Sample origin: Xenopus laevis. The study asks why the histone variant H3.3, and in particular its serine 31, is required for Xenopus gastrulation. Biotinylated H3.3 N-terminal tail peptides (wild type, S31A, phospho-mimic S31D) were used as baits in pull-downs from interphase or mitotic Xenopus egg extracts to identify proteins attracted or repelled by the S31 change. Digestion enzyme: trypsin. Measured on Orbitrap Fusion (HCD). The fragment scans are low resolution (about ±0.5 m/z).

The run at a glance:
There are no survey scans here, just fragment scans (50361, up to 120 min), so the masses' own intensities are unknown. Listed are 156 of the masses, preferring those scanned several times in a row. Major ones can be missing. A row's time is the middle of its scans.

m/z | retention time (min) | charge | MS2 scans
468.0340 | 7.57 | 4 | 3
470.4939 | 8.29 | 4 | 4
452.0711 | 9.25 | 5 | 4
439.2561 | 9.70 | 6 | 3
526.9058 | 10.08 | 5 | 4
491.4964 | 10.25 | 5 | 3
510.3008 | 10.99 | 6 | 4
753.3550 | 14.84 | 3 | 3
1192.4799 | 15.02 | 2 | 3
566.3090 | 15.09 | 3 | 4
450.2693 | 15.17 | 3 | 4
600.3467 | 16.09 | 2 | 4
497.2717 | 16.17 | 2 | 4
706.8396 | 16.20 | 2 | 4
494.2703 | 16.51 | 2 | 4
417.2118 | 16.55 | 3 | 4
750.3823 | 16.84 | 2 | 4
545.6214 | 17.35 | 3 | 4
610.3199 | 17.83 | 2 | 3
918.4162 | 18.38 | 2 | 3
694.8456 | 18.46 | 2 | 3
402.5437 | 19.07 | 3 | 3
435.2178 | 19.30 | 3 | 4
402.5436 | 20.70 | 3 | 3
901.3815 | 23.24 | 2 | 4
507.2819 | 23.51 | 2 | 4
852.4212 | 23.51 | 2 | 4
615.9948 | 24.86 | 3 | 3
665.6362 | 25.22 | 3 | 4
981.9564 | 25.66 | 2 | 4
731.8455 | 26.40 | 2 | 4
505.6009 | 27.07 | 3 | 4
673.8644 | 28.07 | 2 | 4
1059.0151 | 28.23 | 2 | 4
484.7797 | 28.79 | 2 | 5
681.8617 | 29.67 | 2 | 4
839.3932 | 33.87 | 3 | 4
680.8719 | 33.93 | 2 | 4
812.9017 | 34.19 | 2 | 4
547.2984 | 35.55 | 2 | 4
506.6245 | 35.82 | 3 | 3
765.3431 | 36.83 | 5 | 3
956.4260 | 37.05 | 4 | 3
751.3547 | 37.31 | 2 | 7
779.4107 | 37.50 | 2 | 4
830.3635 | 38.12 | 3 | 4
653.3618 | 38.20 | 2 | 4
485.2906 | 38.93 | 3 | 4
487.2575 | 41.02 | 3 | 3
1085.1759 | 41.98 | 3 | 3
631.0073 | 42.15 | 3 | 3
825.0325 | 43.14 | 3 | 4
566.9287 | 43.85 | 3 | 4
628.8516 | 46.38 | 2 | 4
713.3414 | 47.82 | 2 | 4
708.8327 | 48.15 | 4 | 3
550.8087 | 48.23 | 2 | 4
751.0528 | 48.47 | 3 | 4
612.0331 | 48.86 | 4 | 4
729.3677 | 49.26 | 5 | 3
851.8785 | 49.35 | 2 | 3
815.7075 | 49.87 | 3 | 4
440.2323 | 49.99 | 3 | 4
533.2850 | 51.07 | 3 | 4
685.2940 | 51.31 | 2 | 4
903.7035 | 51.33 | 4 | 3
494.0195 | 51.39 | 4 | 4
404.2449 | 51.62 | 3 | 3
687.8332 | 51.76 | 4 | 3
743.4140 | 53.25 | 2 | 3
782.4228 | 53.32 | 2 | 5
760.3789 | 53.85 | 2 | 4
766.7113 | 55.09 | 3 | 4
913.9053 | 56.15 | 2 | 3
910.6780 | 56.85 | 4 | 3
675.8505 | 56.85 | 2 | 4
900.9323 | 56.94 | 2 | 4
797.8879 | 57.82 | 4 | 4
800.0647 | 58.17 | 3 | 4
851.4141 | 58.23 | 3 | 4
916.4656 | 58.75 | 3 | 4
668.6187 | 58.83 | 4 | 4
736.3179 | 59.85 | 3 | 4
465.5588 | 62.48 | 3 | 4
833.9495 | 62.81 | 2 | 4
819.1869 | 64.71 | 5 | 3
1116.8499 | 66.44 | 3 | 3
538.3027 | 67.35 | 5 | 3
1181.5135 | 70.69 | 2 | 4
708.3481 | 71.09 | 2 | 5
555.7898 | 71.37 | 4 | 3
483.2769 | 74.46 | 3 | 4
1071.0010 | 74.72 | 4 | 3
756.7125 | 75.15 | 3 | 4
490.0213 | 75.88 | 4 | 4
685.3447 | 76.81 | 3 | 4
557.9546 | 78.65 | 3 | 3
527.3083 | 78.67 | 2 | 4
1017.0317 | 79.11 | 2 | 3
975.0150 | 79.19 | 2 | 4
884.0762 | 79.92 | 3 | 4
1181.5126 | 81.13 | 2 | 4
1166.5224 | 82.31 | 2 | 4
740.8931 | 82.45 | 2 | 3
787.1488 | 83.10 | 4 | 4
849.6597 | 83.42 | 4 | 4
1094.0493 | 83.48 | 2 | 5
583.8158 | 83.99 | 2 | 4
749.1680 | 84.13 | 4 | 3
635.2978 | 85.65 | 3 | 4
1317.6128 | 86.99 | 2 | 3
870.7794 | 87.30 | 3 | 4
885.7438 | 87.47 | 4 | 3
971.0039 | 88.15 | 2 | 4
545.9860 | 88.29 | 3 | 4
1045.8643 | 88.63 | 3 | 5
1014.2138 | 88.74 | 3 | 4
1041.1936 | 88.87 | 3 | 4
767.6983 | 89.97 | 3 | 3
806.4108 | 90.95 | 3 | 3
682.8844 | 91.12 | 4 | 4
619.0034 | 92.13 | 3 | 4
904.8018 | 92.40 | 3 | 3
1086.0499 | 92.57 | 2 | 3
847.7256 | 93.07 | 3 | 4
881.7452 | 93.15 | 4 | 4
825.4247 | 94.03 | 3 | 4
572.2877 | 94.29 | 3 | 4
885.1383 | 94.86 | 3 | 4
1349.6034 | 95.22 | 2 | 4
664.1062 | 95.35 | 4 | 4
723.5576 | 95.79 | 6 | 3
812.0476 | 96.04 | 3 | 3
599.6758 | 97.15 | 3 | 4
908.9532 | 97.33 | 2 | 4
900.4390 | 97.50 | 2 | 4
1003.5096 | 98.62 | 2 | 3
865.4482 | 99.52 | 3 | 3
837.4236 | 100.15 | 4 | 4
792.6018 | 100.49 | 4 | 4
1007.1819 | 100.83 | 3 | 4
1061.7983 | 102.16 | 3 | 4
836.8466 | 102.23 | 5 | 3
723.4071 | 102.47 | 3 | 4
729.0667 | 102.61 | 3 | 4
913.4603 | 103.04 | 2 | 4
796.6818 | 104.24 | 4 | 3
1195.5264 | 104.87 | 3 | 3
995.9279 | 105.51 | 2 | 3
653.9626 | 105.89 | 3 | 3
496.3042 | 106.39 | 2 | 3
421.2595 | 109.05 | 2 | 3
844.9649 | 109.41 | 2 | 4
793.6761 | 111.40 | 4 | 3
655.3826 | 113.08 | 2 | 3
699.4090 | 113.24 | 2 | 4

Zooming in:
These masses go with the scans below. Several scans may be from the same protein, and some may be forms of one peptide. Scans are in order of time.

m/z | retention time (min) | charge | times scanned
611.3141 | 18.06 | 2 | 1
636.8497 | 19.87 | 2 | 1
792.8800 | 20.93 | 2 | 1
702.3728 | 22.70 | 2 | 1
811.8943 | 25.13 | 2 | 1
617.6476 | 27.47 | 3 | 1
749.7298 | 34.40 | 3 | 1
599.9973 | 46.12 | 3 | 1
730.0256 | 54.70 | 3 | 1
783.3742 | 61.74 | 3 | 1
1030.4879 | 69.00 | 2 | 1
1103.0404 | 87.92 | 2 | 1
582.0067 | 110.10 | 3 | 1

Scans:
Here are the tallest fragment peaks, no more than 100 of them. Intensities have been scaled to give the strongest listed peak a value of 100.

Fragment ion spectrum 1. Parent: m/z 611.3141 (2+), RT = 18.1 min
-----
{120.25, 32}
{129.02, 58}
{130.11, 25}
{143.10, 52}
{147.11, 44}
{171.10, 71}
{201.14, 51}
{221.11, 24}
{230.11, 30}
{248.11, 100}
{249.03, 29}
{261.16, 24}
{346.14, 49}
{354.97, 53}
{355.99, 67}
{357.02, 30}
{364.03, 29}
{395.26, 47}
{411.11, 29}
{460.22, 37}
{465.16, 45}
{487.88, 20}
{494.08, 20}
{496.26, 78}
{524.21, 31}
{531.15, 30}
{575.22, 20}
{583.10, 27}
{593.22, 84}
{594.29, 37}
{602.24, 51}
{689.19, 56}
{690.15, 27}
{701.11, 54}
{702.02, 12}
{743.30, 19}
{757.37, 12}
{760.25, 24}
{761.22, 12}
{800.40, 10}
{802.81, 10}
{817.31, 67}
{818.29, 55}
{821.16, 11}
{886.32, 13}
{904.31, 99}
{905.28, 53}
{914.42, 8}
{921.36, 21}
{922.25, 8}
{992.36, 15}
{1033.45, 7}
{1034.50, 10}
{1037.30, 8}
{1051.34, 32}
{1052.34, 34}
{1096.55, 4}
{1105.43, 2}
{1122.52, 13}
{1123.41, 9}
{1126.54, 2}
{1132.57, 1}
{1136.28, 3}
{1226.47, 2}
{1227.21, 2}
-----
Peptide call: VAFSGASAAAQNK
Confidence: near certain, 99%
From: UBA domain-containing protein (XELAEV_18040821mg, A0A974CBG4)
Assignments:
y10: 904.31
b2: 171.10
y9: 817.31
y1-H2O: 129.02
y7: 689.19
y10 M+1: 905.28
a2: 143.10
y1: 147.11
y4: 460.22
immonium F: 120.25
y11: 1051.34
y5: 531.15
y7 M+1: 690.15
y8: 760.25
y2: 261.16
y8-NH3: 743.30
y12: 1122.52
y10-H2O: 886.32
y8 M+1: 761.22
y9-NH3: 800.40
y11-NH3: 1034.50
y12 M+1: 1123.41
y11-H2O: 1033.45
y12-NH3: 1105.43

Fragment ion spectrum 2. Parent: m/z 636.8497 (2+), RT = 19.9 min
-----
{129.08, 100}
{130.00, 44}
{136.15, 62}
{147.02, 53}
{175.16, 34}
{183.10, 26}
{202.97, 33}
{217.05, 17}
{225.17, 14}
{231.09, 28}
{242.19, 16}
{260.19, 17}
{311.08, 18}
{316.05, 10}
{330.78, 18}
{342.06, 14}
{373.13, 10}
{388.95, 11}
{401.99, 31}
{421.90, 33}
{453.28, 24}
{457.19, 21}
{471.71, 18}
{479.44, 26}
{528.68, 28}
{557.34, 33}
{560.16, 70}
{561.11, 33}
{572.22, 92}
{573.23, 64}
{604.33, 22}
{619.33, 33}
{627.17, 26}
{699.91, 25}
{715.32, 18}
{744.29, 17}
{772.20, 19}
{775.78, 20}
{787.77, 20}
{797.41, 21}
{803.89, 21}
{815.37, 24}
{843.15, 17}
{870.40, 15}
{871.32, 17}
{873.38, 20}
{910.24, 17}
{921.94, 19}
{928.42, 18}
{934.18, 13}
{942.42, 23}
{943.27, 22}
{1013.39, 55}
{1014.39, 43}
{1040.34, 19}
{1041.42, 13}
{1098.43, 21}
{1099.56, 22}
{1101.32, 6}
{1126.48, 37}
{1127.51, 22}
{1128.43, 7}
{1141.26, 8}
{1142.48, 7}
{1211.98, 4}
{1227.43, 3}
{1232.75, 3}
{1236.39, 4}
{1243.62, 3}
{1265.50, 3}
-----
Peptide call: SENLDRGVAAIK
Confidence: near certain, 98%
From: tRNA-dihydrouridine(47) synthase [NAD(P)(+)]-like (dus3l, Q7ZWS1)
Assignments:
y1-H2O: 129.08
b10: 1013.39
y1: 147.02
b10 M+1: 1014.39
b11: 1126.48
y4: 401.99
y10²⁺: 528.68
b9 or y9: 942.42
b11 M+1: 1127.51
b7: 772.20
b6: 715.32
y9²⁺ or b9²⁺: 471.71
b2: 217.05
b8: 871.32
y2: 260.19
y2-H2O: 242.19

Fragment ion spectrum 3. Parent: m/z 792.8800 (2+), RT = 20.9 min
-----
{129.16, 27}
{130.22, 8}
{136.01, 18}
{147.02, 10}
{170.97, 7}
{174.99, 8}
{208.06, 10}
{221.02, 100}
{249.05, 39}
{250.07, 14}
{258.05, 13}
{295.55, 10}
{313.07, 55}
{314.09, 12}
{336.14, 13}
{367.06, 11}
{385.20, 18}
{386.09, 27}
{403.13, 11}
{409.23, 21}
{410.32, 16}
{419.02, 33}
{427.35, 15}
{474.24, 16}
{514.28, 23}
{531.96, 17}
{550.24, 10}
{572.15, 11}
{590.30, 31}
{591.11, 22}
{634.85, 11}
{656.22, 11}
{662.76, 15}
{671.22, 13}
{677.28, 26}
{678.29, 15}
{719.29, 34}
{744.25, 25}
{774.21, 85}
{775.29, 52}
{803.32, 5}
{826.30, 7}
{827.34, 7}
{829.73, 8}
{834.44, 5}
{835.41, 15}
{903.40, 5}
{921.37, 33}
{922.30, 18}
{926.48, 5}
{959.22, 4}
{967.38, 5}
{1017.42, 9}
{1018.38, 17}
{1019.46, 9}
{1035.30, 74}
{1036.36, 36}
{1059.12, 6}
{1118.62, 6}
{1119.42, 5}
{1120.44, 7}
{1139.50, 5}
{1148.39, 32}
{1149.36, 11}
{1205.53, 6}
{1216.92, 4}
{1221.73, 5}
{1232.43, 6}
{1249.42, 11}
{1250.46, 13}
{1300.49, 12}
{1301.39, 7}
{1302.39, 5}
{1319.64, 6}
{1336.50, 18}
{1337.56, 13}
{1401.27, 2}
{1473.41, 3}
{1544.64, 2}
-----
Peptide call: TFSTLNSDGSTAQQK
Confidence: near certain, 99%
From: Sperm-associated antigen 5 (spag5.L, A0A1L8HD59)
Assignments:
a2: 221.02
y10: 1035.30
b2: 249.05
y10 M+1: 1036.36
y7: 719.29
y9: 921.37
b4-H2O: 419.02
y11: 1148.39
y3-NH3: 386.09
y13: 1336.50
y3-H2O: 385.20
y9 M+1: 922.30
y10-NH3: 1018.38
y4: 474.24
b3: 336.14
y13 M+1: 1337.56
y2-NH3: 258.05
y11 M+1: 1149.36
y12: 1249.42
y3: 403.13
b5: 550.24
y1: 147.02
y10-NH3 M+1: 1019.46
y10-H2O: 1017.42
y12-NH3: 1232.43
y13-NH3: 1319.64
y8: 834.44
y9-H2O: 903.40

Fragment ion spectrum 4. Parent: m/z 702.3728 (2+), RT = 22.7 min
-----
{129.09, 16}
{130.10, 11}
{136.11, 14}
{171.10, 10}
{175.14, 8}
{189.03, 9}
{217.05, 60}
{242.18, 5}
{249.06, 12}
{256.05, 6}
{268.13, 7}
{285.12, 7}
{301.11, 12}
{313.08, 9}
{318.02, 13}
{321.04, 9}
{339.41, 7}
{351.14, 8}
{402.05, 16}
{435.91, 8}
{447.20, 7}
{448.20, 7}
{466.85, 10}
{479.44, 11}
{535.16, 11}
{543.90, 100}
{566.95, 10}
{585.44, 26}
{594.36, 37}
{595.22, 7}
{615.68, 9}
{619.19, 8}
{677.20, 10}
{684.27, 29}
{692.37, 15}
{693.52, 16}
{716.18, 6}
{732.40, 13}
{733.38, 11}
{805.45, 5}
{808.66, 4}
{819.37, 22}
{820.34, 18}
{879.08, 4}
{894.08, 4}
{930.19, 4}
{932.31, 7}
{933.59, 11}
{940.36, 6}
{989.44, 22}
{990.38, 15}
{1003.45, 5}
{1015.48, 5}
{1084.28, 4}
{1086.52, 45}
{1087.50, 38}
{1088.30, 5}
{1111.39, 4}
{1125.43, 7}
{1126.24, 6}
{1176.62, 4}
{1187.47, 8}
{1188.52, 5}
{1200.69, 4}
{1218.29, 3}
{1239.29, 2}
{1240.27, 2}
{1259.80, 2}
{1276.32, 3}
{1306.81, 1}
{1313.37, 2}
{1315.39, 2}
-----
Peptide call: SETPGLSIGDTAKK
Confidence: near certain, 99%
From: High mobility group protein B2 (XELAEV_18005411mg, A0A974DX93)
Assignments:
y11²⁺: 543.90
b2: 217.05
y11: 1086.52
y11 M+1: 1087.50
y12²⁺: 594.36
y8: 819.37
y10: 989.44
y1-H2O: 129.09
precursor-H2O²⁺: 693.52
y10 M+1: 990.38
y7: 732.40
b3: 318.02
y9²⁺: 466.85
a2: 189.03
y12: 1187.47
y6: 619.19
y4: 447.20
b10-NH3: 940.36
y12 M+1: 1188.52
b12-H2O: 1111.39

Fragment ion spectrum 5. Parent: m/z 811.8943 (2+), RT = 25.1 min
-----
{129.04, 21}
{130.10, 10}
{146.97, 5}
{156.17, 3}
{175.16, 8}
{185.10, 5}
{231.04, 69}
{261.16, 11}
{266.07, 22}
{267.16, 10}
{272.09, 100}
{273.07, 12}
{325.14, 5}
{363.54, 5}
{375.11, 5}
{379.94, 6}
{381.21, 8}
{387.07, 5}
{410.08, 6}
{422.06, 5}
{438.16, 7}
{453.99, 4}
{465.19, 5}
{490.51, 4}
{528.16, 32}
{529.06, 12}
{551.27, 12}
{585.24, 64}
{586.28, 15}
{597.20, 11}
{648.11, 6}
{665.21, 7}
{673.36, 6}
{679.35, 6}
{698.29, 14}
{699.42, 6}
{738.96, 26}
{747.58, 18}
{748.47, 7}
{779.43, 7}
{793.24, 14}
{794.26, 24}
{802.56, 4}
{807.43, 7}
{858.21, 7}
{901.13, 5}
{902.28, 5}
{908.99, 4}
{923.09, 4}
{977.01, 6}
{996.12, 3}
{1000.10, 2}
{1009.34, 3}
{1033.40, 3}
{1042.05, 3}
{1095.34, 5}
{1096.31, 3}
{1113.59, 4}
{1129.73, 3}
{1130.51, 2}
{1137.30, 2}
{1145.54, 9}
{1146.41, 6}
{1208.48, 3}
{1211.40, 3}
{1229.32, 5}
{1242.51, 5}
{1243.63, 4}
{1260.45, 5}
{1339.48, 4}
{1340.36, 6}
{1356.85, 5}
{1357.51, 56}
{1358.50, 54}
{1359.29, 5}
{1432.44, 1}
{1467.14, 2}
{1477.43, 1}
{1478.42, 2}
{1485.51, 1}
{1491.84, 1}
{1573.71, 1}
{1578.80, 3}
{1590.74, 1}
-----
Peptide call: KHPDTSVNFSEFSK
Confidence: near certain, 99%
From: High mobility group protein B2 (XELAEV_18005411mg, A0A974DX93)
Assignments:
y12: 1357.51
y12 M+1: 1358.50
b13²⁺ or y13-H2O²⁺: 738.96
b2: 266.07
y1-H2O: 129.04
y13²⁺: 747.58
a5: 551.27
y5: 597.20
y10: 1145.54
y3: 381.21
y12²⁺: 679.35
y10 M+1: 1146.41
y1: 146.97
y11: 1260.45
b10: 1113.59
y12-H2O: 1339.48
b9-NH3: 1009.34

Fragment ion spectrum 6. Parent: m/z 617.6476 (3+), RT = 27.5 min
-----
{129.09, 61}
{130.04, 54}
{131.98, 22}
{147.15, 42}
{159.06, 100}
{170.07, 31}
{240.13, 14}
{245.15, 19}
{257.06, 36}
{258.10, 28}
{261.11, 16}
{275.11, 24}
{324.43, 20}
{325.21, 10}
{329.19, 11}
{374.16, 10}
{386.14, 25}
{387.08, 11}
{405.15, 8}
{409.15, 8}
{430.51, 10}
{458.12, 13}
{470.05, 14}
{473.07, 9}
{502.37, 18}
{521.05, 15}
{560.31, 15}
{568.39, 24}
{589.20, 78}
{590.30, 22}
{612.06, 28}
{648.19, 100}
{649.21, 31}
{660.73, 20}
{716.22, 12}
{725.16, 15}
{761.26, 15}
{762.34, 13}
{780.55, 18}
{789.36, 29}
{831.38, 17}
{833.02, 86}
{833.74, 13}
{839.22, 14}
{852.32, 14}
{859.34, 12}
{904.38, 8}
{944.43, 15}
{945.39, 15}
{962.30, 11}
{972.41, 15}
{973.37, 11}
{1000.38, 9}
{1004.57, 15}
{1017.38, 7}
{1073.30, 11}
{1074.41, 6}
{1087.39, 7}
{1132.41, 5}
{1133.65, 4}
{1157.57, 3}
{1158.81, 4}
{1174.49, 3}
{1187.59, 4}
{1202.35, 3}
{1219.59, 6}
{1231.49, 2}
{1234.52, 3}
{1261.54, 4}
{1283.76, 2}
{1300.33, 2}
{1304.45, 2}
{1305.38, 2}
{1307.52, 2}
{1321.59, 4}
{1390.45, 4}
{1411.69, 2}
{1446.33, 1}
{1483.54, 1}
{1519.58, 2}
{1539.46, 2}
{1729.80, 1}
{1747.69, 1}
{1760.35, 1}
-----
Peptide call: WSEQTSKDKLPFEQK
Confidence: near certain, 99%
From: a variant or close relative of High mobility group protein B2 (XELAEV_18005411mg, A0A974DX93)
Assignments:
y5: 648.19
immonium W: 159.06
y14²⁺: 833.02
y1-H2O: 129.09
y1: 147.15
y2-H2O: 257.06
y5 M+1: 649.21
y13²⁺ or b13²⁺: 789.36
y3-H2O: 386.14
y2: 275.11
y11²⁺: 660.73
b8-H2O: 944.43
y12²⁺: 725.16
y8: 1004.57
y6: 761.26
b8: 962.30
y10: 1219.59
y9: 1132.41

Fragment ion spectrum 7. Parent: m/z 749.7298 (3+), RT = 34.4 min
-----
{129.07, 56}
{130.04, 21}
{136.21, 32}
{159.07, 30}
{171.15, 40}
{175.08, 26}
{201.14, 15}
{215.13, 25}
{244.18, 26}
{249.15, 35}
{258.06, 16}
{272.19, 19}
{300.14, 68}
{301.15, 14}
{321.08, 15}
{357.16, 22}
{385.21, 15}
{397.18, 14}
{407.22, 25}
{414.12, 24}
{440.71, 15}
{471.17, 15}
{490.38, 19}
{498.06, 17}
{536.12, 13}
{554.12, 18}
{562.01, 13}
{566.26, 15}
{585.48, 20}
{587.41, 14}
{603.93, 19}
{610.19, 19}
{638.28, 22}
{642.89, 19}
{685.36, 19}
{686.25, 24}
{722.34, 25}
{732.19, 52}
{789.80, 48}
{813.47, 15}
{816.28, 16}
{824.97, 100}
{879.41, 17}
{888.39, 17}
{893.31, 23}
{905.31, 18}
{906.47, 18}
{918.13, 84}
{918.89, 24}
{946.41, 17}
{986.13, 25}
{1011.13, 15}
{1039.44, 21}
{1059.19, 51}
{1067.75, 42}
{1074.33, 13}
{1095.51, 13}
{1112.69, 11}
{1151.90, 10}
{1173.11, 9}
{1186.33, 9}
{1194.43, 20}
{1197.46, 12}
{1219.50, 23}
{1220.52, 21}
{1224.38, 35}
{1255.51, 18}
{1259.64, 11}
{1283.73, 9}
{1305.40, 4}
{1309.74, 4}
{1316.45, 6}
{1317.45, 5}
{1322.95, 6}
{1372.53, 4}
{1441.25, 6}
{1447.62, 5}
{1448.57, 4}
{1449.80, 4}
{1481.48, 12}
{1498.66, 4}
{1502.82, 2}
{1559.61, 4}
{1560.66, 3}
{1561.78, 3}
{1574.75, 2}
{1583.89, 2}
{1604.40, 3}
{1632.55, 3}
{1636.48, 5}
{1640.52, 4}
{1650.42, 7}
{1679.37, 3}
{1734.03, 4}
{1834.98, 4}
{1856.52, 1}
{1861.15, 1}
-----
Peptide call: LGELWAEQTPKDKLPHEQK
Confidence: near certain, 99%
From: High mobility group protein B2 (XELAEV_18005411mg, A0A974DX93)
Assignments:
y14²⁺: 824.97
y15²⁺: 918.13
b3: 300.14
y1-H2O: 129.07
y13²⁺: 789.80
y18²⁺: 1067.75
b2: 171.15
immonium W: 159.07
y10³⁺: 407.22
y10: 1219.50
y5: 638.28
y10 M+1: 1220.52
y17²⁺: 1039.44
a3: 272.19
y10²⁺: 610.19
y8²⁺: 498.06
y7: 879.41
y2-NH3: 258.06
a4: 385.21
y9²⁺: 562.01
y15: 1834.98

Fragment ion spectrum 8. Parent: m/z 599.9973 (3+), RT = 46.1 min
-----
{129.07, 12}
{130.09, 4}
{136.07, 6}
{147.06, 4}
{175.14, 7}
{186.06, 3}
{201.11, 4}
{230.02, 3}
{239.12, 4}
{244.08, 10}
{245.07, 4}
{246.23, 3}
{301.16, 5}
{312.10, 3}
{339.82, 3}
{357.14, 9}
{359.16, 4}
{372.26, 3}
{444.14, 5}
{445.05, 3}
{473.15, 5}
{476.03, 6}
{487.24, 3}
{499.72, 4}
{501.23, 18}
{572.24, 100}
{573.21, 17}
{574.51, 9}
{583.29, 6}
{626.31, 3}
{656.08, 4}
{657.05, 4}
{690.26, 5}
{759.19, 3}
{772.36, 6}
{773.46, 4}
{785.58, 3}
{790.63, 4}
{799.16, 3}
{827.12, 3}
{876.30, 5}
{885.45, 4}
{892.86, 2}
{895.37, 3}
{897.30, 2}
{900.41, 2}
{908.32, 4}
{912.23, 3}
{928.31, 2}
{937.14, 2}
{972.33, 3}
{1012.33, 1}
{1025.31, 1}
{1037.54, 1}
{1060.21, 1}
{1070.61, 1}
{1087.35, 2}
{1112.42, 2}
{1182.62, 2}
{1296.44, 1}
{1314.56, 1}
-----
Peptide call: NEDKQPSILDALTKPK at M+1
Confidence: near certain, 98%
From: DNA topoisomerase 2 (top2a.L, Q6INT0)
Assignments:
y1-H2O: 129.07
y2 or b2: 244.08
b6²⁺ or y10-NH3³⁺: 357.14
y7: 772.36
y4: 473.15
b3: 359.16
y1: 147.06
y9²⁺: 499.72
y12²⁺: 656.08
y8: 885.45
b4: 487.24
b7: 799.16
y3: 372.26
b8-NH3: 895.37
y11: 1182.62

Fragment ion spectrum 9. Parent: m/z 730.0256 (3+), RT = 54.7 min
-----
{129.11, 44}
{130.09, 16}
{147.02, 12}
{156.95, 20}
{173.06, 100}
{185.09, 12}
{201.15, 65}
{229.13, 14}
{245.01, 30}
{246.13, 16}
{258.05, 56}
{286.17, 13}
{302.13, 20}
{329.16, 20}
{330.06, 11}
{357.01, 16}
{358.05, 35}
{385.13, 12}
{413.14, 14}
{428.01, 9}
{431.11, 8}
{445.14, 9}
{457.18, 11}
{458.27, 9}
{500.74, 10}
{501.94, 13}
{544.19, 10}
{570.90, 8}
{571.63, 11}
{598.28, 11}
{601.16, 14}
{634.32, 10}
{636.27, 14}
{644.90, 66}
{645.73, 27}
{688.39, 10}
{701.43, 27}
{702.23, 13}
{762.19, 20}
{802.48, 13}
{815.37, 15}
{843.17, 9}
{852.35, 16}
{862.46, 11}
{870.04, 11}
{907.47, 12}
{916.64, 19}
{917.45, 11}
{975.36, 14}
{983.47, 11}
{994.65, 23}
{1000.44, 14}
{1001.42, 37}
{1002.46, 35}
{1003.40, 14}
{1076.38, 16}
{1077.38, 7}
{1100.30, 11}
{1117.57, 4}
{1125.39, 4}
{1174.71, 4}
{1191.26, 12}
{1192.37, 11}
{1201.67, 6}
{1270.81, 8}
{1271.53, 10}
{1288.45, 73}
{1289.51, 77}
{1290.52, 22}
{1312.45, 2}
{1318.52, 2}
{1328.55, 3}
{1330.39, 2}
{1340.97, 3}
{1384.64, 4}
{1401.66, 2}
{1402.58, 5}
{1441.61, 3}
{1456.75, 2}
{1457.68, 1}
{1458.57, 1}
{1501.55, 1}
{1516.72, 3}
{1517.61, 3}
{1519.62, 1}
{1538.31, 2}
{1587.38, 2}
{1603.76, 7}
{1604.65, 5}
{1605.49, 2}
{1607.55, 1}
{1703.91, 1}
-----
Peptide call: SLGVEVSDLPDTNVEEDNKK
Confidence: near certain, 99%
From: Endoplasmic reticulum transmembrane protein (bcap31.L, Q6DFT8)
Assignments:
a2: 173.06
y11: 1288.45
y11²⁺: 644.90
b2: 201.15
b3: 258.05
y12²⁺: 701.43
y18²⁺: 994.65
y6: 762.19
y16²⁺: 916.64
b4: 357.01
y15²⁺: 852.35
y9: 1076.38
y8: 975.36
y14²⁺: 802.48
y1: 147.02
y16-H2O²⁺: 907.47
b12-H2O²⁺: 598.28
y7²⁺: 431.11
y9 M+1: 1077.38
y14: 1603.76
y14 M+1: 1604.65
y13: 1516.72
y13 M+1: 1517.61
y12: 1401.66

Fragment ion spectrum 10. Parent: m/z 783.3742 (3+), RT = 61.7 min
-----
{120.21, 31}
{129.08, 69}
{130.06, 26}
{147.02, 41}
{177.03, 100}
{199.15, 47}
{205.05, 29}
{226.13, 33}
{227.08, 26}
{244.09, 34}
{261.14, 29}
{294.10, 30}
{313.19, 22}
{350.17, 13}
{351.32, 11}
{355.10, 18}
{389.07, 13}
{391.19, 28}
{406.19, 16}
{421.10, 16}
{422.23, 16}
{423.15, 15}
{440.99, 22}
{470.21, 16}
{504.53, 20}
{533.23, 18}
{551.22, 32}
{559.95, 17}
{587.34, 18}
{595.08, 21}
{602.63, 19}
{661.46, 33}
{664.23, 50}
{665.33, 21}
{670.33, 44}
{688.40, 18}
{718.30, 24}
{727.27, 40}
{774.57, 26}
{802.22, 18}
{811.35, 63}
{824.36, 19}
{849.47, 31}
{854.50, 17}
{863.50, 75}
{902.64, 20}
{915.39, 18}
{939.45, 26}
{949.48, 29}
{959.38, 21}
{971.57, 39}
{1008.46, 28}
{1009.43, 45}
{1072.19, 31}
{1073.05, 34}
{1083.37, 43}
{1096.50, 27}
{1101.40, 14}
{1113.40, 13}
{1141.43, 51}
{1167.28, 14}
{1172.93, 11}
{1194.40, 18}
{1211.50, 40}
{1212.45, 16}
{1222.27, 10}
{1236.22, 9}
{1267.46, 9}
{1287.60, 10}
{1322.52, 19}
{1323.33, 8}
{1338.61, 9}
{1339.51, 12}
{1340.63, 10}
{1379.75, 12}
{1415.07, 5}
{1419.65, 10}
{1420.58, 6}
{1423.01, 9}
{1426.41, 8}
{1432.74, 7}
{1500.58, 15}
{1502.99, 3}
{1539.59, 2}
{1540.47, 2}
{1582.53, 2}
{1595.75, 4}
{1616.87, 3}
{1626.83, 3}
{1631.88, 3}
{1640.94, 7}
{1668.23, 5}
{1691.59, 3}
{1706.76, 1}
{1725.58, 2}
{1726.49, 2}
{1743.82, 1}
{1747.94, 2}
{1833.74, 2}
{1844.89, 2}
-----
Peptide call: GFSDSEPKGGTTTGSQFLEQFK
Confidence: near certain, 99%
From: a variant or close relative of UBA domain-containing protein (XELAEV_18040821mg, A0A974CBG4)
Assignments:
a2: 177.03
y16²⁺: 863.50
y1-H2O: 129.08
y6: 811.35
y5: 664.23
y8-NH3: 1009.43
y9: 1083.37
y1: 147.02
y18²⁺: 971.57
b14²⁺: 661.46
y4: 551.22
y20²⁺: 1072.19
y2: 294.10
b2: 205.05
y8-H2O: 1008.46
y7: 939.45
y5 M+1: 665.33
b14: 1322.52
y4-H2O: 533.23
y16-H2O²⁺: 854.50
y7²⁺: 470.21
y6²⁺: 406.19
y14: 1500.58
b21²⁺: 1101.40
b4-H2O: 389.07
b14 M+1: 1323.33

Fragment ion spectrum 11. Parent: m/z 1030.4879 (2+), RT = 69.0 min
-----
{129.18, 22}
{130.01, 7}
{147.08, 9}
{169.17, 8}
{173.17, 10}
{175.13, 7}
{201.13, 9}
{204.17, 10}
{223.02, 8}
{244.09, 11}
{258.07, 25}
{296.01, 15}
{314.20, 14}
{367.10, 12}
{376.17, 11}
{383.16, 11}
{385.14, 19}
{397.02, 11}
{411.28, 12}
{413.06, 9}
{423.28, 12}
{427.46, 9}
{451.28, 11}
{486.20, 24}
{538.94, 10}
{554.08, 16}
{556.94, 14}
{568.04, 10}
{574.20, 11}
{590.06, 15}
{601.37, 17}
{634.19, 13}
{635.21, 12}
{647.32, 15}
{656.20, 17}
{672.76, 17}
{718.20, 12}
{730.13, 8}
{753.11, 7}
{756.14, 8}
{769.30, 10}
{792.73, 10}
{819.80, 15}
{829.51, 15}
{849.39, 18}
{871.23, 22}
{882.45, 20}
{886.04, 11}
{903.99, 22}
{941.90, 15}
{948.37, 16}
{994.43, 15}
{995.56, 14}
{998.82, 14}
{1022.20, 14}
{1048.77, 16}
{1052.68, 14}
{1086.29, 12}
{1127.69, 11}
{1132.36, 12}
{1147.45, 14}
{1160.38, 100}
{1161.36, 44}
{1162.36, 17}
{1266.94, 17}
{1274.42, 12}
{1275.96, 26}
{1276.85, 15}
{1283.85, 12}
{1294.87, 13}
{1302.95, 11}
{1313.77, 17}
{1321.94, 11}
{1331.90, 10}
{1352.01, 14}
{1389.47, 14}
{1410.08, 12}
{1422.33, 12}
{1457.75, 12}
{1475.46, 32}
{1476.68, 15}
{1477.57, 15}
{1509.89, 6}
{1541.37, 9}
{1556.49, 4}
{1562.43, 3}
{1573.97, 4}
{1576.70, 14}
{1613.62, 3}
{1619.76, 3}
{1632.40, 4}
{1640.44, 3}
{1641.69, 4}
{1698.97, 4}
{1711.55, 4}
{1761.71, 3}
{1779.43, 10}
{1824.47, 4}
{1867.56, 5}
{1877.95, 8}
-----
Against scan 9, the neutral mass is about 128.09 Da lighter. Recurring here: that scan's b2, b3 and y1. Shifted by that mass: that scan's y6 to 634.19 (y5 here), y9 to 948.37 (y8 here), y11 to 1160.38 (y10 here), y14 to 1475.46 (y13 here).
Peptide call: SLGVEVSDLPDTNVEEDNK
Confidence: near certain, 99%
From: Endoplasmic reticulum transmembrane protein (bcap31.L, Q6DFT8)
Assignments:
y10: 1160.38
y10 M+1: 1161.36
y13: 1475.46
b3: 258.07
b5: 486.20
b9-H2O: 882.45
y8: 948.37
y5: 634.19
y3: 376.17
y2-NH3: 244.09
a2: 173.17
b8-H2O: 769.30
y1: 147.08
b2: 201.13

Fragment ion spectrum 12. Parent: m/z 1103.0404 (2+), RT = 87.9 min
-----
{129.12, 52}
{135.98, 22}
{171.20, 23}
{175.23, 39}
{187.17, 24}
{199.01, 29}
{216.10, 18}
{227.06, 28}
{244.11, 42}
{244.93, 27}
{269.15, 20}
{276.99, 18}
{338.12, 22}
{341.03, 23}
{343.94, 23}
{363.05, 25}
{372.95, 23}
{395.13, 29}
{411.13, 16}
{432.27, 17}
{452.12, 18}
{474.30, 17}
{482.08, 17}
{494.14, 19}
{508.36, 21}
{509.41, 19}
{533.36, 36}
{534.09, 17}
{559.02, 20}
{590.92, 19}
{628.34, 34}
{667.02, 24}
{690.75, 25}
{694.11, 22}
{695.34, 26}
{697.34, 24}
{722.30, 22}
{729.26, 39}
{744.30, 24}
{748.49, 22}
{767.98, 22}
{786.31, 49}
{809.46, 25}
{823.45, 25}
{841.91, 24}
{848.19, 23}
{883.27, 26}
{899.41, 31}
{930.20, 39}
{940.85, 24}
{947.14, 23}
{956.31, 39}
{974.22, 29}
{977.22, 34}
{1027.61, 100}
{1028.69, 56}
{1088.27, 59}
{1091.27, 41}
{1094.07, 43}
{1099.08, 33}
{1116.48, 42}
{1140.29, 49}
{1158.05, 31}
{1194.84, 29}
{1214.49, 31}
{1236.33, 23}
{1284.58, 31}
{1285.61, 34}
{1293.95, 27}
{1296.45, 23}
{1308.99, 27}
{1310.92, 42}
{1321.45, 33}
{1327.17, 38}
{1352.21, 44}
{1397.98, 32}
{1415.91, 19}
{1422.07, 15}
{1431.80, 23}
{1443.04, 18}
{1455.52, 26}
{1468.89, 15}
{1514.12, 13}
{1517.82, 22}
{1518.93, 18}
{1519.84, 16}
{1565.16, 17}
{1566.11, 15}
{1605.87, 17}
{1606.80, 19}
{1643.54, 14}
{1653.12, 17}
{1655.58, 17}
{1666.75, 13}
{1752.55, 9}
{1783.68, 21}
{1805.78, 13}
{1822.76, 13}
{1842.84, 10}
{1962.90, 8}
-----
Peptide call: GNPESDSSFSGIQLGPVGLTSR
Confidence: near certain, 99%
From: Trinucleotide repeat-containing gene 6B protein isoform X1 (tnrc6b.S, A0A8J1KJS1)
Assignments:
y10: 1027.61
y10 M+1: 1028.69
y8: 786.31
y11: 1140.29
precursor-H2O²⁺: 1094.07
y7: 729.26
y1: 175.23
y5: 533.36
y9: 899.41
y13: 1284.58
y3: 363.05
y14: 1431.80
b3: 269.15
y16 M+1: 1606.80
y16: 1605.87
b17-NH3: 1655.58
b19: 1842.84

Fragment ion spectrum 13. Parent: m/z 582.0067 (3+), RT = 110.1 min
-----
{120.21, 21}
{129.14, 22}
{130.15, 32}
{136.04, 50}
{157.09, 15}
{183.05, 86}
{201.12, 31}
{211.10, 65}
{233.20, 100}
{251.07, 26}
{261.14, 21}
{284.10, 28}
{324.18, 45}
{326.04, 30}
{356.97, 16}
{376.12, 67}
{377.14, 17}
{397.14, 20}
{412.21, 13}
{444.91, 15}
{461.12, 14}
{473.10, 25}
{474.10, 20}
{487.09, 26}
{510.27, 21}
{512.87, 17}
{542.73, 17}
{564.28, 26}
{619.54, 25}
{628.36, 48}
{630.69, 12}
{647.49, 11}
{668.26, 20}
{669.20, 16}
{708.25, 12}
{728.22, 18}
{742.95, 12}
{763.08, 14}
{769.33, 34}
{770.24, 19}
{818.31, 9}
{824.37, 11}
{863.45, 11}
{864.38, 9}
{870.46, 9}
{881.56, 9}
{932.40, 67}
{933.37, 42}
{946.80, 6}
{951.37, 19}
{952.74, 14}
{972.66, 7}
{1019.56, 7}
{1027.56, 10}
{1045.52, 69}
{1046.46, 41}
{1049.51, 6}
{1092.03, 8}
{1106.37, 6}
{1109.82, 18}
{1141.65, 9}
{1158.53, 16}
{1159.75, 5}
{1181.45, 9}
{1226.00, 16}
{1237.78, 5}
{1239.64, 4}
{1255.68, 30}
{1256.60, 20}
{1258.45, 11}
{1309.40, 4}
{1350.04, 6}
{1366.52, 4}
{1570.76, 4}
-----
Peptide call: IFDIPILYTSALLHK
Confidence: near certain, 99%
From: Sperm-associated antigen 5 (spag5.L, A0A1L8HD59)
Assignments:
a2: 233.20
y9: 1045.52
y8: 932.40
b3: 376.12
immonium Y: 136.04
y11²⁺: 628.36
y8 M+1: 933.37
y9 M+1: 1046.46
y7: 769.33
y11: 1255.68
y2: 284.10
y5-NH3: 564.28
y11-H2O²⁺: 619.54
y4: 510.27
b2: 261.14
y3: 397.14
y6: 668.26
y11 M+1: 1256.60
y7 M+1: 770.24
b3 M+1: 377.14
y10: 1158.53
y9-H2O: 1027.56
y10-NH3: 1141.65
y11-H2O: 1237.78

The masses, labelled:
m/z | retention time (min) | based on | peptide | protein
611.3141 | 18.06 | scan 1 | VAFSGASAAAQNK | UBA domain-containing protein (A0A974CBG4)
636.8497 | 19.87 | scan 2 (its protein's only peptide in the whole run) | SENLDRGVAAIK | dus3l (rests on one peptide)
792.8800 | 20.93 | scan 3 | TFSTLNSDGSTAQQK | spag5.L
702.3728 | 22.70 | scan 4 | SETPGLSIGDTAKK | High mobility group protein B2 (A0A974DX93)
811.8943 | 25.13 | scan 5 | KHPDTSVNFSEFSK | High mobility group protein B2 (A0A974DX93)
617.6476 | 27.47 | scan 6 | WSEQTSKDKLPFEQK | a variant or close relative of High mobility group protein B2 (A0A974DX93)
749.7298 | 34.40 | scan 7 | LGELWAEQTPKDKLPHEQK | High mobility group protein B2 (A0A974DX93)
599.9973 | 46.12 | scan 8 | NEDKQPSILDALTKPK at M+1 | top2a.L
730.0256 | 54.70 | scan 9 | SLGVEVSDLPDTNVEEDNKK | bcap31.L
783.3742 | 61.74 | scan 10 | GFSDSEPKGGTTTGSQFLEQFK | a variant or close relative of UBA domain-containing protein (A0A974CBG4)
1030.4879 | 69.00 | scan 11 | SLGVEVSDLPDTNVEEDNK | bcap31.L
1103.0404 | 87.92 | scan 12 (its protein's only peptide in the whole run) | GNPESDSSFSGIQLGPVGLTSR | tnrc6b.S (rests on one peptide)
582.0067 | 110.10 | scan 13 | IFDIPILYTSALLHK | spag5.L

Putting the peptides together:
- Scans 1 and 10: 2 peptides of UBA domain-containing protein (XELAEV_18040821mg, A0A974CBG4) or of its close relatives.
- Scans 3 and 13: 2 peptides of Sperm-associated antigen 5 (spag5.L, A0A1L8HD59). These scans cover residues 114-128 and 609-623 of its 1510 residues.
- Scans 4, 5, 6 and 7: 4 peptides of High mobility group protein B2 (XELAEV_18005411mg, A0A974DX93) or of its close relatives.
- Scans 9 and 11: 2 peptides of Endoplasmic reticulum transmembrane protein (bcap31.L, Q6DFT8). These scans cover residues 162-181 of its 244 residues.